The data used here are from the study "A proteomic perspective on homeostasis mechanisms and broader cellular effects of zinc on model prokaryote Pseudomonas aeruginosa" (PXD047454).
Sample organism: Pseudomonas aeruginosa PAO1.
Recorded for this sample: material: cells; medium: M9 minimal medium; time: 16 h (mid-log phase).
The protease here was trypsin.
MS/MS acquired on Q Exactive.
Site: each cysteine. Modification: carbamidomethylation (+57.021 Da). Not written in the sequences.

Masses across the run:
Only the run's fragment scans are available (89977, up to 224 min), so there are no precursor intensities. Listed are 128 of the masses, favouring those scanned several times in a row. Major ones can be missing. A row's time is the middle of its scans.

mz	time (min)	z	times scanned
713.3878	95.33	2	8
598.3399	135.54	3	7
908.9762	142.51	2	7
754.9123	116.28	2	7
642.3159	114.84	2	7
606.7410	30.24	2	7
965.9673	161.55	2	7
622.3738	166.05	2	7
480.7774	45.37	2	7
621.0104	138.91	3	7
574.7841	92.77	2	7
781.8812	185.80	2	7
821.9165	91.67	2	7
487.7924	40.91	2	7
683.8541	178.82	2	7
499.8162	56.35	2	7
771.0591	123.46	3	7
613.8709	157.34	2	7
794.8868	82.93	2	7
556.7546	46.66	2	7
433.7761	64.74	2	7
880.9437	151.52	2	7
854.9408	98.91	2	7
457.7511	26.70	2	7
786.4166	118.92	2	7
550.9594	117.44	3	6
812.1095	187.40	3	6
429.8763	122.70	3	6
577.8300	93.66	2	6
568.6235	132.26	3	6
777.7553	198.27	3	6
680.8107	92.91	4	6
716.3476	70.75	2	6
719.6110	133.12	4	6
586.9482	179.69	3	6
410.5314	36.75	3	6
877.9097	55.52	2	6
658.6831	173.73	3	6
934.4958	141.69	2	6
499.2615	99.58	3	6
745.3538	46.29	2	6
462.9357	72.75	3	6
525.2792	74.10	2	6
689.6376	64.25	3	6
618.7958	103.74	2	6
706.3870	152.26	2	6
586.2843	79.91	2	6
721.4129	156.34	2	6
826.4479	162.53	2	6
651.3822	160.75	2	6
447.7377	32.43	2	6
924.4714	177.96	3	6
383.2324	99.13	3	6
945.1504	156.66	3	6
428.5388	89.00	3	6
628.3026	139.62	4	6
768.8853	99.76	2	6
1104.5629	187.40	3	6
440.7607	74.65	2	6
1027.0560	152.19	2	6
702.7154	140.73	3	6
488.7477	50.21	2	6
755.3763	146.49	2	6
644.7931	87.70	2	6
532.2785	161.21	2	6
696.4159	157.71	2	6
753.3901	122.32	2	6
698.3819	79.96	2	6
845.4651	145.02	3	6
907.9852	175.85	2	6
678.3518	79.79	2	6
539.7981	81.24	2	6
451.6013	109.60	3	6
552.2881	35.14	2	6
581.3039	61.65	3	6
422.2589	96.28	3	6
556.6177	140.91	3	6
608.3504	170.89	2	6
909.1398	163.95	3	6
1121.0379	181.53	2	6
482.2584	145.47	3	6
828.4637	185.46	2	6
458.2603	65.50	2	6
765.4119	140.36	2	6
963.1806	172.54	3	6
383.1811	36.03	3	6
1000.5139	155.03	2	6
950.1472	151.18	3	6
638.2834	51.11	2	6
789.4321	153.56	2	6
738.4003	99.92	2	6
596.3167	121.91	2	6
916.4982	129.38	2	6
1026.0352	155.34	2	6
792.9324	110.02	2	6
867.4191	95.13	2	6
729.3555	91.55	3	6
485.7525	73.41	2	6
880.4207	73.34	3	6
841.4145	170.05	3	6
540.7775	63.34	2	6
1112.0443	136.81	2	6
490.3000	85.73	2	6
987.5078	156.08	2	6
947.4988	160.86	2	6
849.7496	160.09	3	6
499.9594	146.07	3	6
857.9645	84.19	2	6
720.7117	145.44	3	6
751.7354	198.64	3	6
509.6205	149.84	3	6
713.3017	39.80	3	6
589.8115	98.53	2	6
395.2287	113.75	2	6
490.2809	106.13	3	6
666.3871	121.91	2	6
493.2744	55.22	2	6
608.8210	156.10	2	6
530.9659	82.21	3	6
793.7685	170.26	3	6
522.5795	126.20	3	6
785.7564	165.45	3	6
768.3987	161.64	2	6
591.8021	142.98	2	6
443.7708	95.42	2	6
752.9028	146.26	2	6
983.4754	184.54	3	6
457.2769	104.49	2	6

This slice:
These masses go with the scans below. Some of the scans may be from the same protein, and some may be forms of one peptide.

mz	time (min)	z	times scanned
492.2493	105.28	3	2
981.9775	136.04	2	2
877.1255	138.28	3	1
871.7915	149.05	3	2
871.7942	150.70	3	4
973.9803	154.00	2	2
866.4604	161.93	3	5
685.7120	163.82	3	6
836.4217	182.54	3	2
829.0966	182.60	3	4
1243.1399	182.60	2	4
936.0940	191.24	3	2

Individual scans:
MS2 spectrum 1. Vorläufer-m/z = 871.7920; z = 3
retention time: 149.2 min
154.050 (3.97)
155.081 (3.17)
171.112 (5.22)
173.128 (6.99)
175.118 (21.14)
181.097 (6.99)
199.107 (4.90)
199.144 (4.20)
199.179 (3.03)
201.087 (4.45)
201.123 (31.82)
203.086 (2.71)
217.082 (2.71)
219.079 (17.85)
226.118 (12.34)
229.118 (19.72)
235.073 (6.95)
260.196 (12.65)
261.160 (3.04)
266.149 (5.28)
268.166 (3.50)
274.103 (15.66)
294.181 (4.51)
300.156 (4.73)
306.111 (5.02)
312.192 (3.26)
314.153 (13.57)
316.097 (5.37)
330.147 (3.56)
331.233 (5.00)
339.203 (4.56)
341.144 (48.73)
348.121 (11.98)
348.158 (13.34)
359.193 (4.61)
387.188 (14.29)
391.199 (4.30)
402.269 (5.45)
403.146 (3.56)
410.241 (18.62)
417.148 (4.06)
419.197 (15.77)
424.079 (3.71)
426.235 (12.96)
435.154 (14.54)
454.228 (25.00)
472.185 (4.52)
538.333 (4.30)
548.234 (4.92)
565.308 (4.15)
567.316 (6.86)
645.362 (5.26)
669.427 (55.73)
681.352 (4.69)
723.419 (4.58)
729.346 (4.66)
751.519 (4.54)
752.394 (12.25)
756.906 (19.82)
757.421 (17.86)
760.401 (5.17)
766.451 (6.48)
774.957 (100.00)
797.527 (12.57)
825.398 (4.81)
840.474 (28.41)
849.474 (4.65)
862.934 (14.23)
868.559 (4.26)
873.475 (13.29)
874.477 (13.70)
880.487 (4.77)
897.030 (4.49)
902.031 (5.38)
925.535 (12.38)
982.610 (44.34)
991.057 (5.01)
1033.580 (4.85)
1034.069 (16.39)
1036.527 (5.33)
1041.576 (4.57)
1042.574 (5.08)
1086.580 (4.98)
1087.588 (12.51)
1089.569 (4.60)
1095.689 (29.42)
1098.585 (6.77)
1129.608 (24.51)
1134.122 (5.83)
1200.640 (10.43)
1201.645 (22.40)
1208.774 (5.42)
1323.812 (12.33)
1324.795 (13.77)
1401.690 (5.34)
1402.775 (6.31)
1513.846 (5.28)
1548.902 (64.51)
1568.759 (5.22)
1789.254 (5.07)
Peak labels: GL internal at 171.112; a(2)+ at 173.128; AE internal at 201.087; b(2)+ at 201.123; ES internal at 217.082; M(ox)A internal at 219.079; PQ internal at 226.118; DL internal at 229.118; SM(ox) internal at 235.073; y(2)+ at 260.196; PVA internal at 268.166; SEG internal at 274.103; EGL internal at 300.156; SM(ox)A internal at 306.111; b(3)-H2O+ at 330.147; y(3)+ at 331.233; PVAA internal at 339.203; PQD internal at 341.144; M(ox)AE internal at 348.121; b(3)+ at 348.158; SEGL internal at 387.188; a(4)+ at 391.199; y(4)+ at 402.269; ESEG internal at 403.146; PVAAA internal at 410.241; b(4)+ at 419.197; SM(ox)AE internal at 435.154; PQDL internal at 454.228; MPQD internal at 472.185; b(5)+ at 548.234; PQDLI internal at 567.316; y(7)+ at 669.427; PQDLIN internal at 681.352; y(15)-NH3++ at 766.451; y(15)++ at 774.957; y(8)+ at 797.527; y(16)++ at 840.474; y(9)+ at 868.559; y(17)++ at 897.030; y(18)++ at 925.535; y(10)+ at 982.610; y(20)++ at 1033.580; y(21)-NH3++ at 1089.569; y(11)+ at 1095.689; y(12)+ at 1208.774; y(13)+ at 1323.812; y(15)+ at 1548.902
Match: LSM(ox)AESEGLMPQDLINAKPVAAAIK
Assignment confidence: confident, 99%
Runners-up: nothing close
Source protein: DNA-directed RNA polymerase subunit beta (rpoB, Q51561)

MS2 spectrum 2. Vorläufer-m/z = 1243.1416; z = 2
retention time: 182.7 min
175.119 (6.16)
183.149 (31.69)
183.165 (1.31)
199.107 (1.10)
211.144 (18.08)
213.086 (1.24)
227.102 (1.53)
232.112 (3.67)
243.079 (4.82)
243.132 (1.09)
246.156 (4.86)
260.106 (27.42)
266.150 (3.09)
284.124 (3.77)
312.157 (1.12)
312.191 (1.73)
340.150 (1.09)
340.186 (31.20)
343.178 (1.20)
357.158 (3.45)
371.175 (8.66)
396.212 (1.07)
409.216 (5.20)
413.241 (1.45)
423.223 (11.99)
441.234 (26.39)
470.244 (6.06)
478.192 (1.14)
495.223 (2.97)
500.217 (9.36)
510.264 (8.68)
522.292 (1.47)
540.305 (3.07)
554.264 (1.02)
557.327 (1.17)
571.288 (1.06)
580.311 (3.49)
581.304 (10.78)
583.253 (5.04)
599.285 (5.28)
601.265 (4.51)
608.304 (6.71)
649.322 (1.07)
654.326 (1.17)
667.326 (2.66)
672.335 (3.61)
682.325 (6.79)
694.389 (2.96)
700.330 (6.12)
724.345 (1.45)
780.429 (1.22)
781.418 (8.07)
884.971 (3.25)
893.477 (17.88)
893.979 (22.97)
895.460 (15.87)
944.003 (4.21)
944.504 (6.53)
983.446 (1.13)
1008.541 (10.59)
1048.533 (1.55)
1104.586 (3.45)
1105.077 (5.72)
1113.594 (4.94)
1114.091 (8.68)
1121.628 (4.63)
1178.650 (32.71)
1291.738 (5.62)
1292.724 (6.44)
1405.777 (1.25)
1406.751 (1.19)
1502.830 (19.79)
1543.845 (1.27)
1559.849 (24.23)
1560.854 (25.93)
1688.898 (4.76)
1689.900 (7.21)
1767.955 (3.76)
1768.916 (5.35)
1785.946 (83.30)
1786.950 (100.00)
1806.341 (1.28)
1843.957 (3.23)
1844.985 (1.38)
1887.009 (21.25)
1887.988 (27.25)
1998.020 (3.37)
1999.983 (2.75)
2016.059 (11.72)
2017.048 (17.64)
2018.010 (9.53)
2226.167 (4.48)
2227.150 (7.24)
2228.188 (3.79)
Peak labels: y(1)+ at 175.119; PI-CO internal at 183.149; TP internal at 199.107; PI internal at 211.144; PE internal at 227.102; a(2)+ at 232.112; IE internal at 243.132; y(2)+ at 246.156; b(2)+ at 260.106; PEG internal at 284.124; PIE internal at 340.186; b(3)+ at 357.158; CPI internal at 371.175; y(3)+ at 409.216; PIET internal at 441.234; b(4)+ at 470.244; PEGPN internal at 495.223; CPIE internal at 500.217; y(4)+ at 510.264; a(5)+ at 571.288; y(5)+ at 581.304; b(5)+ at 599.285; PEGPNI internal at 608.304; PIETPE internal at 667.326; a(6)+ at 672.335; b(6)-H2O+ at 682.325; y(6)+ at 694.389; b(6)+ at 700.330; y(15)++ at 780.429; y(7)+ at 781.418; y(17)-NH3++ at 884.971; y(17)++ at 893.477; y(17)++ isotope at 893.979; y(8)+ at 895.460; y(18)++ at 944.003; y(18)++ isotope at 944.504; b(9)+ at 983.446; y(9)+ at 1008.541; y(21)-NH3++ at 1105.077; y(21)++ at 1113.594; y(21)++ isotope at 1114.091; y(10)+ at 1121.628; y(11)+ at 1178.650; y(12)+ at 1291.738; y(13)+ at 1405.777; y(14)+ at 1502.830; y(15)+ at 1559.849; y(15)+ isotope at 1560.854; y(16)+ at 1688.898; y(16)+ isotope at 1689.900; y(17)-H2O+ at 1767.955; y(17)-NH3+ at 1768.916; y(17)+ at 1785.946; y(17)+ isotope at 1786.950; y(18)+ at 1887.009; y(19)-H2O+ at 1998.020; y(19)+ at 2016.059; y(19)+ isotope at 2017.048; y(21)+ at 2226.167
Match: VCPIETPEGPNIGLINSLATYAR
Assignment confidence: confident, 99%
Runners-up: nothing close
Source protein: DNA-directed RNA polymerase subunit beta (rpoB, Q51561)

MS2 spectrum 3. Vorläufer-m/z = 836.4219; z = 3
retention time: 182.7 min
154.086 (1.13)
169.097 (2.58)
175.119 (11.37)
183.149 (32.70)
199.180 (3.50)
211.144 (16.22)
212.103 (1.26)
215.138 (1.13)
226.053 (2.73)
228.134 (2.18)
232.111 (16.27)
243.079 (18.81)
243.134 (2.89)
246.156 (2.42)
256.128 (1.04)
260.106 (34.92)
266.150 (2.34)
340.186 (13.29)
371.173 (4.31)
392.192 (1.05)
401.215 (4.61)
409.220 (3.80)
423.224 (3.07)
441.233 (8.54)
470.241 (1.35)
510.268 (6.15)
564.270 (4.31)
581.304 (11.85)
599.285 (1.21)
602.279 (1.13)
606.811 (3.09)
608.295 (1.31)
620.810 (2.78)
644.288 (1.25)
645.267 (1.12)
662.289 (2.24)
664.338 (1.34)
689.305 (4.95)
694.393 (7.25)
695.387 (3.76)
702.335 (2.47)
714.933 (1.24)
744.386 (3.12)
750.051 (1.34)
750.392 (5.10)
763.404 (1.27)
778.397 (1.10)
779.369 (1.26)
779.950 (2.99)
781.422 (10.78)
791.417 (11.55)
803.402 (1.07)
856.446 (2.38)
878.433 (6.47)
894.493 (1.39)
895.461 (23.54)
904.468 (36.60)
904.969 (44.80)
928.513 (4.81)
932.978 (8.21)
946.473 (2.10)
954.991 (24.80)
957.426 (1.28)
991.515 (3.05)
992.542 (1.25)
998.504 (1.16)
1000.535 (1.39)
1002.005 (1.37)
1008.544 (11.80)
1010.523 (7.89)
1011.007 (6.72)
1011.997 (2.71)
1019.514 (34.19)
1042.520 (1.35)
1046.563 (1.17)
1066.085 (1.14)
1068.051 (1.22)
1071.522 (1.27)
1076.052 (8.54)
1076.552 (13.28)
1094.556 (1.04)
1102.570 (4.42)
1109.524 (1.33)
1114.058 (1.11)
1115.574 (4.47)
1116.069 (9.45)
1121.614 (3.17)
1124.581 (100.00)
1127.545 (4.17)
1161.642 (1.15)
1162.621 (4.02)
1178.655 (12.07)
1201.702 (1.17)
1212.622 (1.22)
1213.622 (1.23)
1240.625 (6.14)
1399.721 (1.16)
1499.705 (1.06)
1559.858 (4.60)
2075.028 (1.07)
Relative to scan 2, the neutral mass is about 21.98 Da heavier. Shared peaks include scan 2's y(4)+, y(5)+, y(6)+, y(7)+, y(8)+, y(9)+, y(11)+ and y(15)+. Moved by the same mass, divided by the ion's charge: scan 2's y(17)++ to 904.468, y(18)++ to 954.991, y(21)++ to 1124.581.
Peak labels: y(1)+ at 175.119; PI-CO internal at 183.149; PI internal at 211.144; PN internal at 212.103; IE-CO internal at 215.138; NI internal at 228.134; a(2)+ at 232.111; IE internal at 243.134; y(2)+ at 246.156; b(2)+ at 260.106; PIE internal at 340.186; CPI internal at 371.173; y(3)-NH3+ at 392.192; y(3)+ at 409.220; PIET internal at 441.233; b(4)+ at 470.241; y(4)+ at 510.268; y(5)+ at 581.304; b(5)+ at 599.285; y(6)+ at 694.393; y(21)+++ at 750.051; y(7)-H2O+ at 763.404; b(7)-H2O+ at 779.369; y(7)+ at 781.422; y(22)+++ at 803.402; y(8)-NH3+ at 878.433; y(8)+ at 895.461; y(17)++ at 904.468; y(17)++ isotope at 904.969; y(18)-NH3++ at 946.473; y(18)++ at 954.991; y(9)-NH3+ at 991.515; y(9)+ at 1008.544; y(19)-NH3++ at 1011.007; y(19)++ at 1019.514; y(20)++ at 1076.052; y(20)++ isotope at 1076.552; y(21)-H2O++ at 1115.574; y(21)-NH3++ at 1116.069; y(21)++ at 1124.581; y(11)+ at 1178.655; b(14)+ at 1499.705; y(15)+ at 1559.858
Match: VCPIETPEGPNIGLINSLATYAR, carrying a sodium ion in place of a proton (+21.982 Da) at an undetermined site
Assignment confidence: fairly confident, 90%
Runners-up: nothing close
Source protein: DNA-directed RNA polymerase subunit beta (rpoB, Q51561)

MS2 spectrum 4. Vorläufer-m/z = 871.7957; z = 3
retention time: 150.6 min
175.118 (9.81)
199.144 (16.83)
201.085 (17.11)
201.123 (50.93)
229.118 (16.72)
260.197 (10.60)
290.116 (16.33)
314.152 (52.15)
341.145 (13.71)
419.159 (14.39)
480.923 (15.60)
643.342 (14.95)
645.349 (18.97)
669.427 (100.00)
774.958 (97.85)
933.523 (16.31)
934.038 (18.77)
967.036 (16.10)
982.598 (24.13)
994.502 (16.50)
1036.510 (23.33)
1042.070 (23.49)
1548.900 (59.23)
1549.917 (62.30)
The same precursor as scan 1. A modification may sit on another residue here, which would move the fragments between the two sites. Recurring here: that scan's b(2)+, y(2)+, y(7)+, y(10)+, y(15)+ and y(15)++.
Peak labels: AE internal at 201.085; b(2)+ at 201.123; DL internal at 229.118; y(2)+ at 260.197; SMA internal at 290.116; b(3)-H2O+ at 314.152; PQD internal at 341.145; SMAE internal at 419.159; y(7)+ at 669.427; y(15)++ at 774.958; y(18)++ at 933.523; y(10)+ at 982.598; y(15)+ at 1548.900; y(15)+ isotope at 1549.917
Match: LSMAESEGLM(ox)PQDLINAKPVAAAIK
Assignment confidence: fairly confident, 90%
Runners-up: nothing close
Source protein: DNA-directed RNA polymerase subunit beta (rpoB, Q51561)

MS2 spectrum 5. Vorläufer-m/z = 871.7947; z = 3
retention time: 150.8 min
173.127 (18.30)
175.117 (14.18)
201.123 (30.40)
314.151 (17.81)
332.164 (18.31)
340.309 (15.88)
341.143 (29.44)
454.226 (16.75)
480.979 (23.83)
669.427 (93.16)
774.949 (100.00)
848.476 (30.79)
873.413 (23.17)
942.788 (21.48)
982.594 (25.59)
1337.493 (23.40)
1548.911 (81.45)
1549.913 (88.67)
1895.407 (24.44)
The same precursor as scan 4 and at about the same time. The peaks in common include that scan's b(2)+, y(7)+, y(10)+, y(15)+ and y(15)++.
Peak labels: a(2)+ at 173.127; b(2)+ at 201.123; b(3)-H2O+ at 314.151; b(3)+ at 332.164; PQD internal at 341.143; PQDL internal at 454.226; y(7)+ at 669.427; y(15)++ at 774.949; y(16)++ at 848.476; y(10)+ at 982.594; y(15)+ at 1548.911; y(15)+ isotope at 1549.913
Match: LSMAESEGLM(ox)PQDLINAKPVAAAIK
Assignment confidence: fairly confident, 90%
Runners-up: nothing close
Source protein: DNA-directed RNA polymerase subunit beta (rpoB, Q51561)

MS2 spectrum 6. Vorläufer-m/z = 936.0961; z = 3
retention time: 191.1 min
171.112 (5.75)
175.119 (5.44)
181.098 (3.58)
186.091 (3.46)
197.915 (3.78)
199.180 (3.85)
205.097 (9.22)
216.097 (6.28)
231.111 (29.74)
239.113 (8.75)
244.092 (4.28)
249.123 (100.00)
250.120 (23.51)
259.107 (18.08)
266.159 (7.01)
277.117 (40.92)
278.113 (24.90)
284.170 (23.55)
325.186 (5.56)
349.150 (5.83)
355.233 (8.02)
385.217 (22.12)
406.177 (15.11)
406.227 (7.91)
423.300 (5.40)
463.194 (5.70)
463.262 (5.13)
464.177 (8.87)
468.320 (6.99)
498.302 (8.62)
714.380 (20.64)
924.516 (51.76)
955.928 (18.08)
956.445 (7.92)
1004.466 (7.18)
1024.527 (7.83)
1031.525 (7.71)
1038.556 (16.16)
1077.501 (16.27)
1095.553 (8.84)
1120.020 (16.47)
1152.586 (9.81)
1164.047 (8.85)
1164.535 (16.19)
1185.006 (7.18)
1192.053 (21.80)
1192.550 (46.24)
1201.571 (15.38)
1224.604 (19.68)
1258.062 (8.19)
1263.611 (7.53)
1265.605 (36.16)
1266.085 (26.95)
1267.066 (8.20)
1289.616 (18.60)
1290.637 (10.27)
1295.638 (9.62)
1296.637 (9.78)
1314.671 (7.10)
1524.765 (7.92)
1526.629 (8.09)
Peak labels: FG internal at 205.097; SQ internal at 216.097; TH internal at 239.113; a(2)+ at 249.123; b(2)-H2O+ at 259.107; y(2)-H2O+ at 266.159; b(2)+ at 277.117; y(2)+ at 284.170; NPL internal at 325.186; y(3)+ at 385.217; b(3)-H2O+ at 406.177; b(4)-H2O+ at 463.194; y(4)+ at 498.302; y(6)+ at 714.380; y(8)+ at 924.516; y(16)++ at 955.928; y(9)+ at 1038.556; y(19)++ at 1120.020; y(10)+ at 1152.586; y(21)++ at 1192.053; y(21)++ isotope at 1192.550; y(11)-NH3+ at 1263.611; y(22)++ at 1265.605; b(13)+ at 1526.629
Match: EFFGSSQLSQFMDQNNPLSEITHK and a sodium ion in place of a proton (+21.982 Da), position not fixed by the fragments
Assignment confidence: fairly confident, 90%
Runners-up: nothing close
Source protein: DNA-directed RNA polymerase subunit beta (rpoB, Q51561)

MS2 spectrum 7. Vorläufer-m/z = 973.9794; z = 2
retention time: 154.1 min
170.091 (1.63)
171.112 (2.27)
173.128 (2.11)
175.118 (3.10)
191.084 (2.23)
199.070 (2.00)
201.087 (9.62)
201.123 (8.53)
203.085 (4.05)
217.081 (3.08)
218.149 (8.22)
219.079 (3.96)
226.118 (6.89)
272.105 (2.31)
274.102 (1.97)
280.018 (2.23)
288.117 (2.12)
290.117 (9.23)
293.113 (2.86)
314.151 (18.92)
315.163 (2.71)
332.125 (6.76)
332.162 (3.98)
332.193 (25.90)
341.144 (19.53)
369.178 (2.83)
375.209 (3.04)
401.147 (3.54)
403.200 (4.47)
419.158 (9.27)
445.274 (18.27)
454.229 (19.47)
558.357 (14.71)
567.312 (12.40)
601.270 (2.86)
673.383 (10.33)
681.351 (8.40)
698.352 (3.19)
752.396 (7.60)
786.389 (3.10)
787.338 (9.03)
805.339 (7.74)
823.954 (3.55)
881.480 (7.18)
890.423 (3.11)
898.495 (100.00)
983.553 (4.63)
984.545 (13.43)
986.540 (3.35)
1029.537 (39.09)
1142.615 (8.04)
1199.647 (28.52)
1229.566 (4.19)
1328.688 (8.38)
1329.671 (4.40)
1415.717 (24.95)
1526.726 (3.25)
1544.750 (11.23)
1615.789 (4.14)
Peak labels: GL internal at 171.112; a(2)+ at 173.128; SM-CO internal at 191.084; ES-H2O internal at 199.070; AE internal at 201.087; b(2)+ at 201.123; MA internal at 203.085; ES internal at 217.081; y(2)+ at 218.149; SM internal at 219.079; PQ internal at 226.118; SMA-H2O internal at 272.105; SEG internal at 274.102; AES internal at 288.117; SMA internal at 290.117; b(3)-H2O+ at 314.151; y(3)-NH3+ at 315.163; MAE internal at 332.125; b(3)+ at 332.162; y(3)+ at 332.193; PQD internal at 341.144; b(4)+ at 403.200; SMAE internal at 419.158; y(4)+ at 445.274; PQDL internal at 454.229; y(5)+ at 558.357; PQDLI internal at 567.312; b(6)-H2O+ at 601.270; y(6)+ at 673.383; PQDLIN internal at 681.351; b(8)-H2O+ at 787.338; b(8)+ at 805.339; y(8)-NH3+ at 881.480; y(8)+ at 898.495; y(9)+ at 1029.537; y(10)+ at 1142.615; y(11)+ at 1199.647; y(12)+ at 1328.688; y(13)+ at 1415.717; y(14)-H2O+ at 1526.726; y(14)+ at 1544.750; b(15)+ at 1615.789
Match: LSMAESEGLMPQDLINAK
Assignment confidence: confident, 99%
Runners-up: nothing close
Source protein: DNA-directed RNA polymerase subunit beta (rpoB, Q51561)

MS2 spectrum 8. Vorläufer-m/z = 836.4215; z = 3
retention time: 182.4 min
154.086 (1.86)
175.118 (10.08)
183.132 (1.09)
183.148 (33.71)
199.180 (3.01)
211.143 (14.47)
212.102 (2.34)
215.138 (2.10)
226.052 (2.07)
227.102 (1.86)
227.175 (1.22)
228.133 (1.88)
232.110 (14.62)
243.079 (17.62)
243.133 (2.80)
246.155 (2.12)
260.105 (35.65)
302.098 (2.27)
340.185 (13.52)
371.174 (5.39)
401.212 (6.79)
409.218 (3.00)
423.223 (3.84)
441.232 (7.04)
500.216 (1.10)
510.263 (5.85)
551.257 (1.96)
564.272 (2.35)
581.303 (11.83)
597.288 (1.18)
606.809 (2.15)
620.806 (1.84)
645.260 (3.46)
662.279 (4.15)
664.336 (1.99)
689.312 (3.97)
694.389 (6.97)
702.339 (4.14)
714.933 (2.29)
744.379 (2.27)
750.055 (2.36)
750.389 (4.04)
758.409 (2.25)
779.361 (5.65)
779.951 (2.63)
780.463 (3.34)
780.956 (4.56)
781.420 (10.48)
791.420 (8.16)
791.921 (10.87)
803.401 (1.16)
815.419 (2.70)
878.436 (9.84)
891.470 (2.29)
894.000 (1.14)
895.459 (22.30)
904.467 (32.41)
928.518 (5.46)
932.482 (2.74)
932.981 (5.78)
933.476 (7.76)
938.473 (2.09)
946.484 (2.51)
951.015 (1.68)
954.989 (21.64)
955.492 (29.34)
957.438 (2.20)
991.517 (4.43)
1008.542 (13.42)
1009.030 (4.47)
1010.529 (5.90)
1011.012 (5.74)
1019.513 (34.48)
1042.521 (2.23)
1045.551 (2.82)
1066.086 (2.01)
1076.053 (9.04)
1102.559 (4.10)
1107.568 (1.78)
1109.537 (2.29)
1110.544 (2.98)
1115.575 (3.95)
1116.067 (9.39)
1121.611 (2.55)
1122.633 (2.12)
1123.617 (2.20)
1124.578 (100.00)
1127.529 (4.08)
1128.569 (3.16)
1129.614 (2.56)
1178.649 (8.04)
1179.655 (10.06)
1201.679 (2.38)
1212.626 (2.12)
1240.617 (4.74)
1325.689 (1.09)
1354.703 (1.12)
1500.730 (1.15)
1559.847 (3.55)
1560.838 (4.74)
The same precursor as scan 3 and at about the same time. Shared peaks include that scan's y(15)+, y(17)++, y(18)++, y(19)++, y(20)++, y(21)++, y(21)+++ and y(22)+++.
Peak labels: y(1)+ at 175.118; PI-CO internal at 183.148; LI-CO internal at 199.180; PI internal at 211.143; PN internal at 212.102; IE-CO internal at 215.138; LI internal at 227.175; NI internal at 228.133; a(2)+ at 232.110; IE internal at 243.133; y(2)+ at 246.155; b(2)+ at 260.105; PIE internal at 340.185; CPI internal at 371.174; y(3)+ at 409.218; PIET internal at 441.232; CPIE internal at 500.216; y(4)+ at 510.263; y(5)-NH3+ at 564.272; y(5)+ at 581.303; PIETPE(na) internal at 689.312; y(6)+ at 694.389; y(21)+++ at 750.055; y(21)+++ isotope at 750.389; y(7)+ at 781.420; y(22)+++ at 803.401; y(8)-NH3+ at 878.436; y(8)+ at 895.459; y(17)++ at 904.467; y(18)-NH3++ at 946.484; y(18)++ at 954.989; y(18)++ isotope at 955.492; y(9)-NH3+ at 991.517; y(9)+ at 1008.542; y(19)++ at 1019.513; y(20)++ at 1076.053; y(21)-H2O++ at 1115.575; y(21)-NH3++ at 1116.067; y(21)++ at 1124.578; y(11)+ at 1178.649; y(11)+ isotope at 1179.655; y(15)+ at 1559.847; y(15)+ isotope at 1560.838
Match: VCPIETPEGPNIGLINSLATYAR, carrying a sodium ion in place of a proton (+21.982 Da) at an undetermined site
Assignment confidence: fairly confident, 90%
Runners-up: nothing close
Source protein: DNA-directed RNA polymerase subunit beta (rpoB, Q51561)

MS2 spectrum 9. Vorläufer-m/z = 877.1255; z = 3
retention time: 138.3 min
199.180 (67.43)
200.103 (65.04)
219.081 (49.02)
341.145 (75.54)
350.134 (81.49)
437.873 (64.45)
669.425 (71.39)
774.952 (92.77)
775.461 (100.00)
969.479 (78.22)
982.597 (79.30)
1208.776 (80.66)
Relative to scan 4, this peptide measures about 15.99 Da heavier. Recurring here: scan 4's y(7)+, y(10)+ and y(15)++.
Peak labels: PQD internal at 341.145; y(7)+ at 669.425; y(15)++ at 774.952; y(10)+ at 982.597; y(12)+ at 1208.776
Match: LSM(ox)AESEGLM(ox)PQDLINAKPVAAAIK
Assignment confidence: tentative, 60%
Runners-up: nothing close
Source protein: DNA-directed RNA polymerase subunit beta (rpoB, Q51561), if the peptide is right

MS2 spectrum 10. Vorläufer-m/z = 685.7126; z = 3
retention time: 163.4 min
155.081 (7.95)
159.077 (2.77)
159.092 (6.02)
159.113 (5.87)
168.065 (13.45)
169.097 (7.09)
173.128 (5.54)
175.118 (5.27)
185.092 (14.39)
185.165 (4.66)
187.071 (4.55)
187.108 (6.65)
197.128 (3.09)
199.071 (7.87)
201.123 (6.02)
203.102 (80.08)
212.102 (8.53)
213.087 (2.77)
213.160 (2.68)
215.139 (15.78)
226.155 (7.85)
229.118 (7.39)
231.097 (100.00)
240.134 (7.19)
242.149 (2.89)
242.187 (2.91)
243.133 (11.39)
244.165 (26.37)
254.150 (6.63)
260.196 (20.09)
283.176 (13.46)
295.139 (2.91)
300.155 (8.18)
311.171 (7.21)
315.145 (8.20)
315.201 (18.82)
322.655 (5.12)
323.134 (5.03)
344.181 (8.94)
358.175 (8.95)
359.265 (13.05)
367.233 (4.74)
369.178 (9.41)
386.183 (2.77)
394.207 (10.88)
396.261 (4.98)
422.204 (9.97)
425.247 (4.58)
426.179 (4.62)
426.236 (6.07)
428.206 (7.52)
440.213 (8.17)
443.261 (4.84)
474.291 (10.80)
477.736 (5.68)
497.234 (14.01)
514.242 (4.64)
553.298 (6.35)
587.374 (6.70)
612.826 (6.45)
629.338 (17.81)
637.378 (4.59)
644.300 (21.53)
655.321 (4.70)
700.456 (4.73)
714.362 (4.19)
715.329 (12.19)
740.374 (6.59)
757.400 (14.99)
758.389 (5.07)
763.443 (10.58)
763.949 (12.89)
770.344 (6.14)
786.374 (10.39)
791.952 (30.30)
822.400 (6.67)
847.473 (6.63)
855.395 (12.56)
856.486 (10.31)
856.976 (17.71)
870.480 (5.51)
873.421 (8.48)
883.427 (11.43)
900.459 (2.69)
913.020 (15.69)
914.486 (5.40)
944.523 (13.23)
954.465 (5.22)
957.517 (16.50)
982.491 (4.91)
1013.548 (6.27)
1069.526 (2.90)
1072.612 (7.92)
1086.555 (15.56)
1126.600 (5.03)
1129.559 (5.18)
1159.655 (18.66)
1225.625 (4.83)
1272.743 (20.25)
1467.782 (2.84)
Peak labels: a(2)+ at 203.102; GPG internal at 212.102; b(2)-H2O+ at 213.087; b(2)+ at 231.097; y(2)-H2O+ at 242.187; PGV internal at 254.150; y(2)+ at 260.196; IEG internal at 300.155; GPGV internal at 311.171; b(3)+ at 344.181; y(3)+ at 359.265; PGVL internal at 367.233; y(4)+ at 474.291; y(5)+ at 587.374; y(6)+ at 700.456; y(14)++ at 763.443; y(14)++ isotope at 763.949; y(15)++ at 791.952; y(16)-H2O++ at 847.473; y(17)++ at 913.020; y(8)+ at 944.523; y(9)+ at 1072.612; y(10)+ at 1159.655; y(11)+ at 1272.743
Match: TEIEGPGVLSKEDIIDVLK
Assignment confidence: confident, 99%
Runners-up: nothing close
Source protein: DNA-directed RNA polymerase subunit beta (rpoB, Q51561)

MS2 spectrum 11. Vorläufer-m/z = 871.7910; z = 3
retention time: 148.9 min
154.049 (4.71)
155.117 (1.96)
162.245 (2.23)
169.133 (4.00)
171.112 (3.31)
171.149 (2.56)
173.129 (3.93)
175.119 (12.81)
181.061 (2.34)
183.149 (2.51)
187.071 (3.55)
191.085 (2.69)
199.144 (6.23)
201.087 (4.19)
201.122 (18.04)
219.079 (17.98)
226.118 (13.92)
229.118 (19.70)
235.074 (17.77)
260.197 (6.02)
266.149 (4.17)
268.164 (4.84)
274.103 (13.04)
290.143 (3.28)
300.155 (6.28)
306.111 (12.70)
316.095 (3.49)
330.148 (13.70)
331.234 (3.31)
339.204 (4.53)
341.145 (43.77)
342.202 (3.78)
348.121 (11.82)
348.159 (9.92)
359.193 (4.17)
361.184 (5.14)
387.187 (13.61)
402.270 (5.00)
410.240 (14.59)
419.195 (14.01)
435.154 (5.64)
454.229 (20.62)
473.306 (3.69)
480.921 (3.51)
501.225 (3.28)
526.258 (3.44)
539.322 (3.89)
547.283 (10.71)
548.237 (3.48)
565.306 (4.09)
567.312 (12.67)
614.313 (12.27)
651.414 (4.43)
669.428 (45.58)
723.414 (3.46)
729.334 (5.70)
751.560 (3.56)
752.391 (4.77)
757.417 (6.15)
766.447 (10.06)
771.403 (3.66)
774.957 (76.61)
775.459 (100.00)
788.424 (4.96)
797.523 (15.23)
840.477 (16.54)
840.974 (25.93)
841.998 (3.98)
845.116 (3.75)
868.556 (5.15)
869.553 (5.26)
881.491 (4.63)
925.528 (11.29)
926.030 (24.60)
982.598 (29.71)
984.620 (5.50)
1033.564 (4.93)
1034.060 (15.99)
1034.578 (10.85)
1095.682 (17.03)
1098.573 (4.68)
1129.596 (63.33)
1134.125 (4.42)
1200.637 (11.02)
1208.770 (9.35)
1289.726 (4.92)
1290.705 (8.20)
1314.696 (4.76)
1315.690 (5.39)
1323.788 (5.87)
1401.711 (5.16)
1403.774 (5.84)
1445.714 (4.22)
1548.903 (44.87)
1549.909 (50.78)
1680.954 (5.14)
The same precursor as scan 1 and at about the same time. The peaks in common include that scan's y(11)+, y(12)+, y(13)+, y(15)+, y(15)++, y(16)++, y(18)++ and y(20)++.
Peak labels: a(2)+ at 173.129; b(2)+ at 201.122; y(2)+ at 260.197; PVA internal at 268.164; SEG internal at 274.103; EGL internal at 300.155; SM(ox)A internal at 306.111; b(3)-H2O+ at 330.148; y(3)+ at 331.234; PVAA internal at 339.204; PQD internal at 341.145; M(ox)AE internal at 348.121; b(3)+ at 348.159; SEGL internal at 387.187; y(4)+ at 402.270; PVAAA internal at 410.240; b(4)+ at 419.195; SM(ox)AE internal at 435.154; PQDL internal at 454.229; y(5)+ at 473.306; b(5)+ at 548.237; PQDLI internal at 567.312; y(7)+ at 669.428; y(15)-NH3++ at 766.447; y(15)++ at 774.957; y(15)++ isotope at 775.459; y(8)+ at 797.523; y(16)++ at 840.477; y(16)++ isotope at 840.974; y(9)+ at 868.556; y(9)+ isotope at 869.553; y(18)++ at 925.528; y(18)++ isotope at 926.030; y(10)+ at 982.598; y(20)++ at 1033.564; y(11)+ at 1095.682; y(12)+ at 1208.770; y(13)+ at 1323.788; y(15)+ at 1548.903; y(15)+ isotope at 1549.909
Match: LSM(ox)AESEGLMPQDLINAKPVAAAIK
Assignment confidence: confident, 99%
Runners-up: nothing close
Source protein: DNA-directed RNA polymerase subunit beta (rpoB, Q51561)
Probable second peptide in the scan: VELSNAPLMQLSVADR, 2+, precursor 871.96. Ions: y(1)+ at 175.119; b(2)+ at 229.118; y(2)+ at 290.143; b(3)+ at 342.202; y(3)+ at 361.184; y(5)+ at 547.283; b(6)+ at 614.313; y(7)+ at 788.424; y(10)+ at 1129.596; y(11)+ at 1200.637; y(13)+ at 1401.711

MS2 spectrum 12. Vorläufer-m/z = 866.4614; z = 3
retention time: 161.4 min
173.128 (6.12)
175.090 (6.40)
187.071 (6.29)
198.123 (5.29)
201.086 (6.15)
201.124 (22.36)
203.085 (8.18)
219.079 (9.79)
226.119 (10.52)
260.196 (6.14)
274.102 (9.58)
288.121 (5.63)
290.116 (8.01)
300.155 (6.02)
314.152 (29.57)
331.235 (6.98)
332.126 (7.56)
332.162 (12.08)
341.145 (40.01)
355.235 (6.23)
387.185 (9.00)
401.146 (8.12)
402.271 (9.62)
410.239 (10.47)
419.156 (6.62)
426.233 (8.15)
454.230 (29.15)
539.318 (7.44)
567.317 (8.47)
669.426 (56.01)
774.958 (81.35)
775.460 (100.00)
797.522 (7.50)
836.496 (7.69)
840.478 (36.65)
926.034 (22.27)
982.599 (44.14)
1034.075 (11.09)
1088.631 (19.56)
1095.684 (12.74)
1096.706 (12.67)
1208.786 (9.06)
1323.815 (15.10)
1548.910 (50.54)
Against scan 11, the neutral mass is about 15.99 Da lighter. Recurring here: that scan's y(8)+, y(10)+, y(11)+, y(12)+, y(13)+, y(15)+, y(15)++ and y(16)++. Moved by the same mass: scan 11's b(3)+ to 332.162.
Peak labels: a(2)+ at 173.128; MA-CO internal at 175.090; EG internal at 187.071; PQ-CO internal at 198.123; AE internal at 201.086; b(2)+ at 201.124; MA internal at 203.085; SM internal at 219.079; PQ internal at 226.119; y(2)+ at 260.196; SEG internal at 274.102; AES internal at 288.121; SMA internal at 290.116; EGL internal at 300.155; b(3)-H2O+ at 314.152; y(3)+ at 331.235; MAE internal at 332.126; b(3)+ at 332.162; PQD internal at 341.145; SEGL internal at 387.185; y(4)+ at 402.271; PVAAA internal at 410.239; SMAE internal at 419.156; PQDL internal at 454.230; PQDLI internal at 567.317; y(7)+ at 669.426; y(15)++ at 774.958; y(15)++ isotope at 775.460; y(8)+ at 797.522; y(16)++ at 840.478; y(10)+ at 982.599; y(11)+ at 1095.684; y(12)+ at 1208.786; y(13)+ at 1323.815; y(15)+ at 1548.910
Match: LSMAESEGLMPQDLINAKPVAAAIK
Assignment confidence: confident, 99%
Runners-up: nothing close
Source protein: DNA-directed RNA polymerase subunit beta (rpoB, Q51561)

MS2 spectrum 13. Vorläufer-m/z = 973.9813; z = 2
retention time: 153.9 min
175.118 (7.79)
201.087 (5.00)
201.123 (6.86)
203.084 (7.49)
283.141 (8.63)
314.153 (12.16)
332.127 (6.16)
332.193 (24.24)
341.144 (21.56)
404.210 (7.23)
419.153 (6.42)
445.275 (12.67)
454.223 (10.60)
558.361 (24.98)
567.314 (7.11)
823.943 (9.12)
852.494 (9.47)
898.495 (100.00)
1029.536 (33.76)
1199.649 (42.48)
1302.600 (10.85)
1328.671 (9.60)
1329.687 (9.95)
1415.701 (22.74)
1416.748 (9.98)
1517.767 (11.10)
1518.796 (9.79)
Same precursor as scan 7 and at about the same time. Recurring here: that scan's y(3)+, y(4)+, y(5)+, y(8)+, y(9)+, y(11)+, y(12)+ and y(13)+.
Peak labels: AE internal at 201.087; b(2)+ at 201.123; MA internal at 203.084; b(3)-H2O+ at 314.153; MAE internal at 332.127; y(3)+ at 332.193; PQD internal at 341.144; y(4)+ at 445.275; y(5)+ at 558.361; PQDLI internal at 567.314; y(8)+ at 898.495; y(9)+ at 1029.536; y(11)+ at 1199.649; y(12)+ at 1328.671; y(13)+ at 1415.701
Match: LSMAESEGLMPQDLINAK
Assignment confidence: confident, 99%
Runners-up: nothing close
Source protein: DNA-directed RNA polymerase subunit beta (rpoB, Q51561)

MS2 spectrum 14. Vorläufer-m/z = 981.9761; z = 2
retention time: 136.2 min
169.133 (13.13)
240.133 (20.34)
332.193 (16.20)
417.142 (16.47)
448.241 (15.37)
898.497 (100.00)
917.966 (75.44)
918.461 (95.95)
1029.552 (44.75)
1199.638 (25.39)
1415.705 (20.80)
Against scan 13, this peptide measures about 15.99 Da heavier. The peaks in common include that scan's y(3)+, y(8)+, y(9)+, y(11)+ and y(13)+.
Peak labels: y(3)+ at 332.193; y(8)+ at 898.497; y(9)+ at 1029.552; y(11)+ at 1199.638; y(13)+ at 1415.705
Match: LSM(ox)AESEGLMPQDLINAK
Assignment confidence: fairly confident, 90%
Runners-up: nothing close
Source protein: DNA-directed RNA polymerase subunit beta (rpoB, Q51561)

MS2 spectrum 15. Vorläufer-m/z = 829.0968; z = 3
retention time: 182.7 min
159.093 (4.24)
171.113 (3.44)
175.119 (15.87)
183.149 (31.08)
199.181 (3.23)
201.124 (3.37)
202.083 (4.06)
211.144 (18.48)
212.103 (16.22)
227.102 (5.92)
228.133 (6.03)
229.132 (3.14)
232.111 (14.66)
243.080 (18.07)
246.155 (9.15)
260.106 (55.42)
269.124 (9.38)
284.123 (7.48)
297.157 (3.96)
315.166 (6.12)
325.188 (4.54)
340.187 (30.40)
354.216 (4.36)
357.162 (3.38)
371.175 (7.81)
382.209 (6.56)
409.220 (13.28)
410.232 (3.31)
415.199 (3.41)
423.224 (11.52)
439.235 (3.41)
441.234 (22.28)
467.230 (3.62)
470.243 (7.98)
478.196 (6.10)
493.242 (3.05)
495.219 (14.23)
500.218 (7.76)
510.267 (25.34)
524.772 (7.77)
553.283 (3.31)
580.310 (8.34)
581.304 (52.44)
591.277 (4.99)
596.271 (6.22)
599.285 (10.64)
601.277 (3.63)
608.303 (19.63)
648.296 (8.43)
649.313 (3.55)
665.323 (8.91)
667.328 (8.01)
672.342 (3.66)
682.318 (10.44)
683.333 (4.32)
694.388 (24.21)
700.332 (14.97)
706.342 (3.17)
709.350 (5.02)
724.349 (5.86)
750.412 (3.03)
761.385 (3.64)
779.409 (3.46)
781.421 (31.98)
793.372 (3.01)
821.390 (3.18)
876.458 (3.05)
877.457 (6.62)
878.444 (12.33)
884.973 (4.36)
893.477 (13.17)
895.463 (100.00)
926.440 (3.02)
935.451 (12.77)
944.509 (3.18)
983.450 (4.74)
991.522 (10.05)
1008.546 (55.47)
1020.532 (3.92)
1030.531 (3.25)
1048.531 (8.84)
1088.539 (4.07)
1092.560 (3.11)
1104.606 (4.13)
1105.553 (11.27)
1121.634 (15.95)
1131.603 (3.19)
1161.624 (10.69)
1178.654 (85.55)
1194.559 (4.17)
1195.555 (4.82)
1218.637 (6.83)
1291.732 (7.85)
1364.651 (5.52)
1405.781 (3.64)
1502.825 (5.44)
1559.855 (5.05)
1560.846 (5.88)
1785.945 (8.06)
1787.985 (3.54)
The same neutral mass as scan 2, in a different charge state and at about the same time. Recurring here: scan 2's y(10)+, y(11)+, y(12)+, y(13)+, y(14)+, y(15)+, y(17)+ and y(17)++.
Peak labels: IG internal at 171.113; y(1)+ at 175.119; PI-CO internal at 183.149; SL internal at 201.124; NS internal at 202.083; PI internal at 211.144; PN internal at 212.103; PE internal at 227.102; NI internal at 228.133; y(2)-NH3+ at 229.132; a(2)+ at 232.111; y(2)+ at 246.155; b(2)+ at 260.106; GPN internal at 269.124; PEG internal at 284.123; INS-H2O internal at 297.157; INS internal at 315.166; PNI internal at 325.188; PIE internal at 340.187; b(3)+ at 357.162; CPI internal at 371.175; y(7)-H2O++ at 382.209; y(3)+ at 409.220; PIET internal at 441.234; b(4)+ at 470.243; y(4)-NH3+ at 493.242; PEGPN internal at 495.219; CPIE internal at 500.218; y(4)+ at 510.267; y(5)+ at 581.304; b(5)+ at 599.285; PEGPNI internal at 608.303; PIETPE internal at 667.328; a(6)+ at 672.342; b(6)-H2O+ at 682.318; y(6)+ at 694.388; b(6)+ at 700.332; y(7)+ at 781.421; y(8)-H2O+ at 877.457; y(8)-NH3+ at 878.444; y(17)++ at 893.477; y(8)+ at 895.463; b(9)+ at 983.450; y(9)-NH3+ at 991.522; y(9)+ at 1008.546; y(10)-NH3+ at 1104.606; y(10)+ at 1121.634; y(11)-NH3+ at 1161.624; y(11)+ at 1178.654; y(12)+ at 1291.732; b(13)+ at 1364.651; y(13)+ at 1405.781; y(14)+ at 1502.825; y(15)+ at 1559.855; y(15)+ isotope at 1560.846; y(17)+ at 1785.945
Match: VCPIETPEGPNIGLINSLATYAR
Assignment confidence: confident, 99%
Runners-up: nothing close
Source protein: DNA-directed RNA polymerase subunit beta (rpoB, Q51561)

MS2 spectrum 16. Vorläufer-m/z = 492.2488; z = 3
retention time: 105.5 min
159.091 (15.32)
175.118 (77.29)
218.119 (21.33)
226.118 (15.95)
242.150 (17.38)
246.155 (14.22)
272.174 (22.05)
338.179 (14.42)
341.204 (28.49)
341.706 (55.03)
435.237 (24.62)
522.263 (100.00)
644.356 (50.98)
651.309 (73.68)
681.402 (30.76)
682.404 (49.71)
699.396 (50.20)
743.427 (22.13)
Peak labels: y(1)+ at 175.118; y(3)++ at 218.119; y(2)+ at 338.179; y(3)+ at 435.237; y(4)+ at 522.263; y(5)+ at 651.309
Match: TNKYGFLESPYR
Assignment confidence: fairly confident, 90%
Runners-up: nothing close
Source protein: DNA-directed RNA polymerase subunit beta (rpoB, Q51561)

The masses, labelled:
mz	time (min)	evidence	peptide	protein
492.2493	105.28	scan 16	TNKYGFLESPYR	rpoB
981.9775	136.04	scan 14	LSM(ox)AESEGLMPQDLINAK	rpoB
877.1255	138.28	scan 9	LSM(ox)AESEGLM(ox)PQDLINAKPVAAAIK (uncertain)	rpoB, if the peptide is right
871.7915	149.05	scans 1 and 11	LSM(ox)AESEGLMPQDLINAKPVAAAIK	rpoB
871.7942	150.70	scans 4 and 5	LSMAESEGLM(ox)PQDLINAKPVAAAIK	rpoB
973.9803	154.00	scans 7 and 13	LSMAESEGLMPQDLINAK	rpoB
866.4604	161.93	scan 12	LSMAESEGLMPQDLINAKPVAAAIK	rpoB
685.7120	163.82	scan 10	TEIEGPGVLSKEDIIDVLK	rpoB
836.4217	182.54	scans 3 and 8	VCPIETPEGPNIGLINSLATYAR + a sodium ion in place of a proton (+21.982 Da) (site open)	rpoB
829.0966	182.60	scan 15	VCPIETPEGPNIGLINSLATYAR	rpoB
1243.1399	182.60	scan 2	VCPIETPEGPNIGLINSLATYAR	rpoB
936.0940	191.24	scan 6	EFFGSSQLSQFMDQNNPLSEITHK, carrying a sodium ion in place of a proton (+21.982 Da) at an undetermined site	rpoB

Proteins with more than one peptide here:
- Scans 1, 2, 3, 4, 5, 6, 7, 8, 10, 11, 12, 13, 14, 15 and 16: 6 peptides of DNA-directed RNA polymerase subunit beta (rpoB, Q51561). These scans cover residues 417-435, 484-532 and 563-597 of its 1357 residues. Scan 9 may belong here too.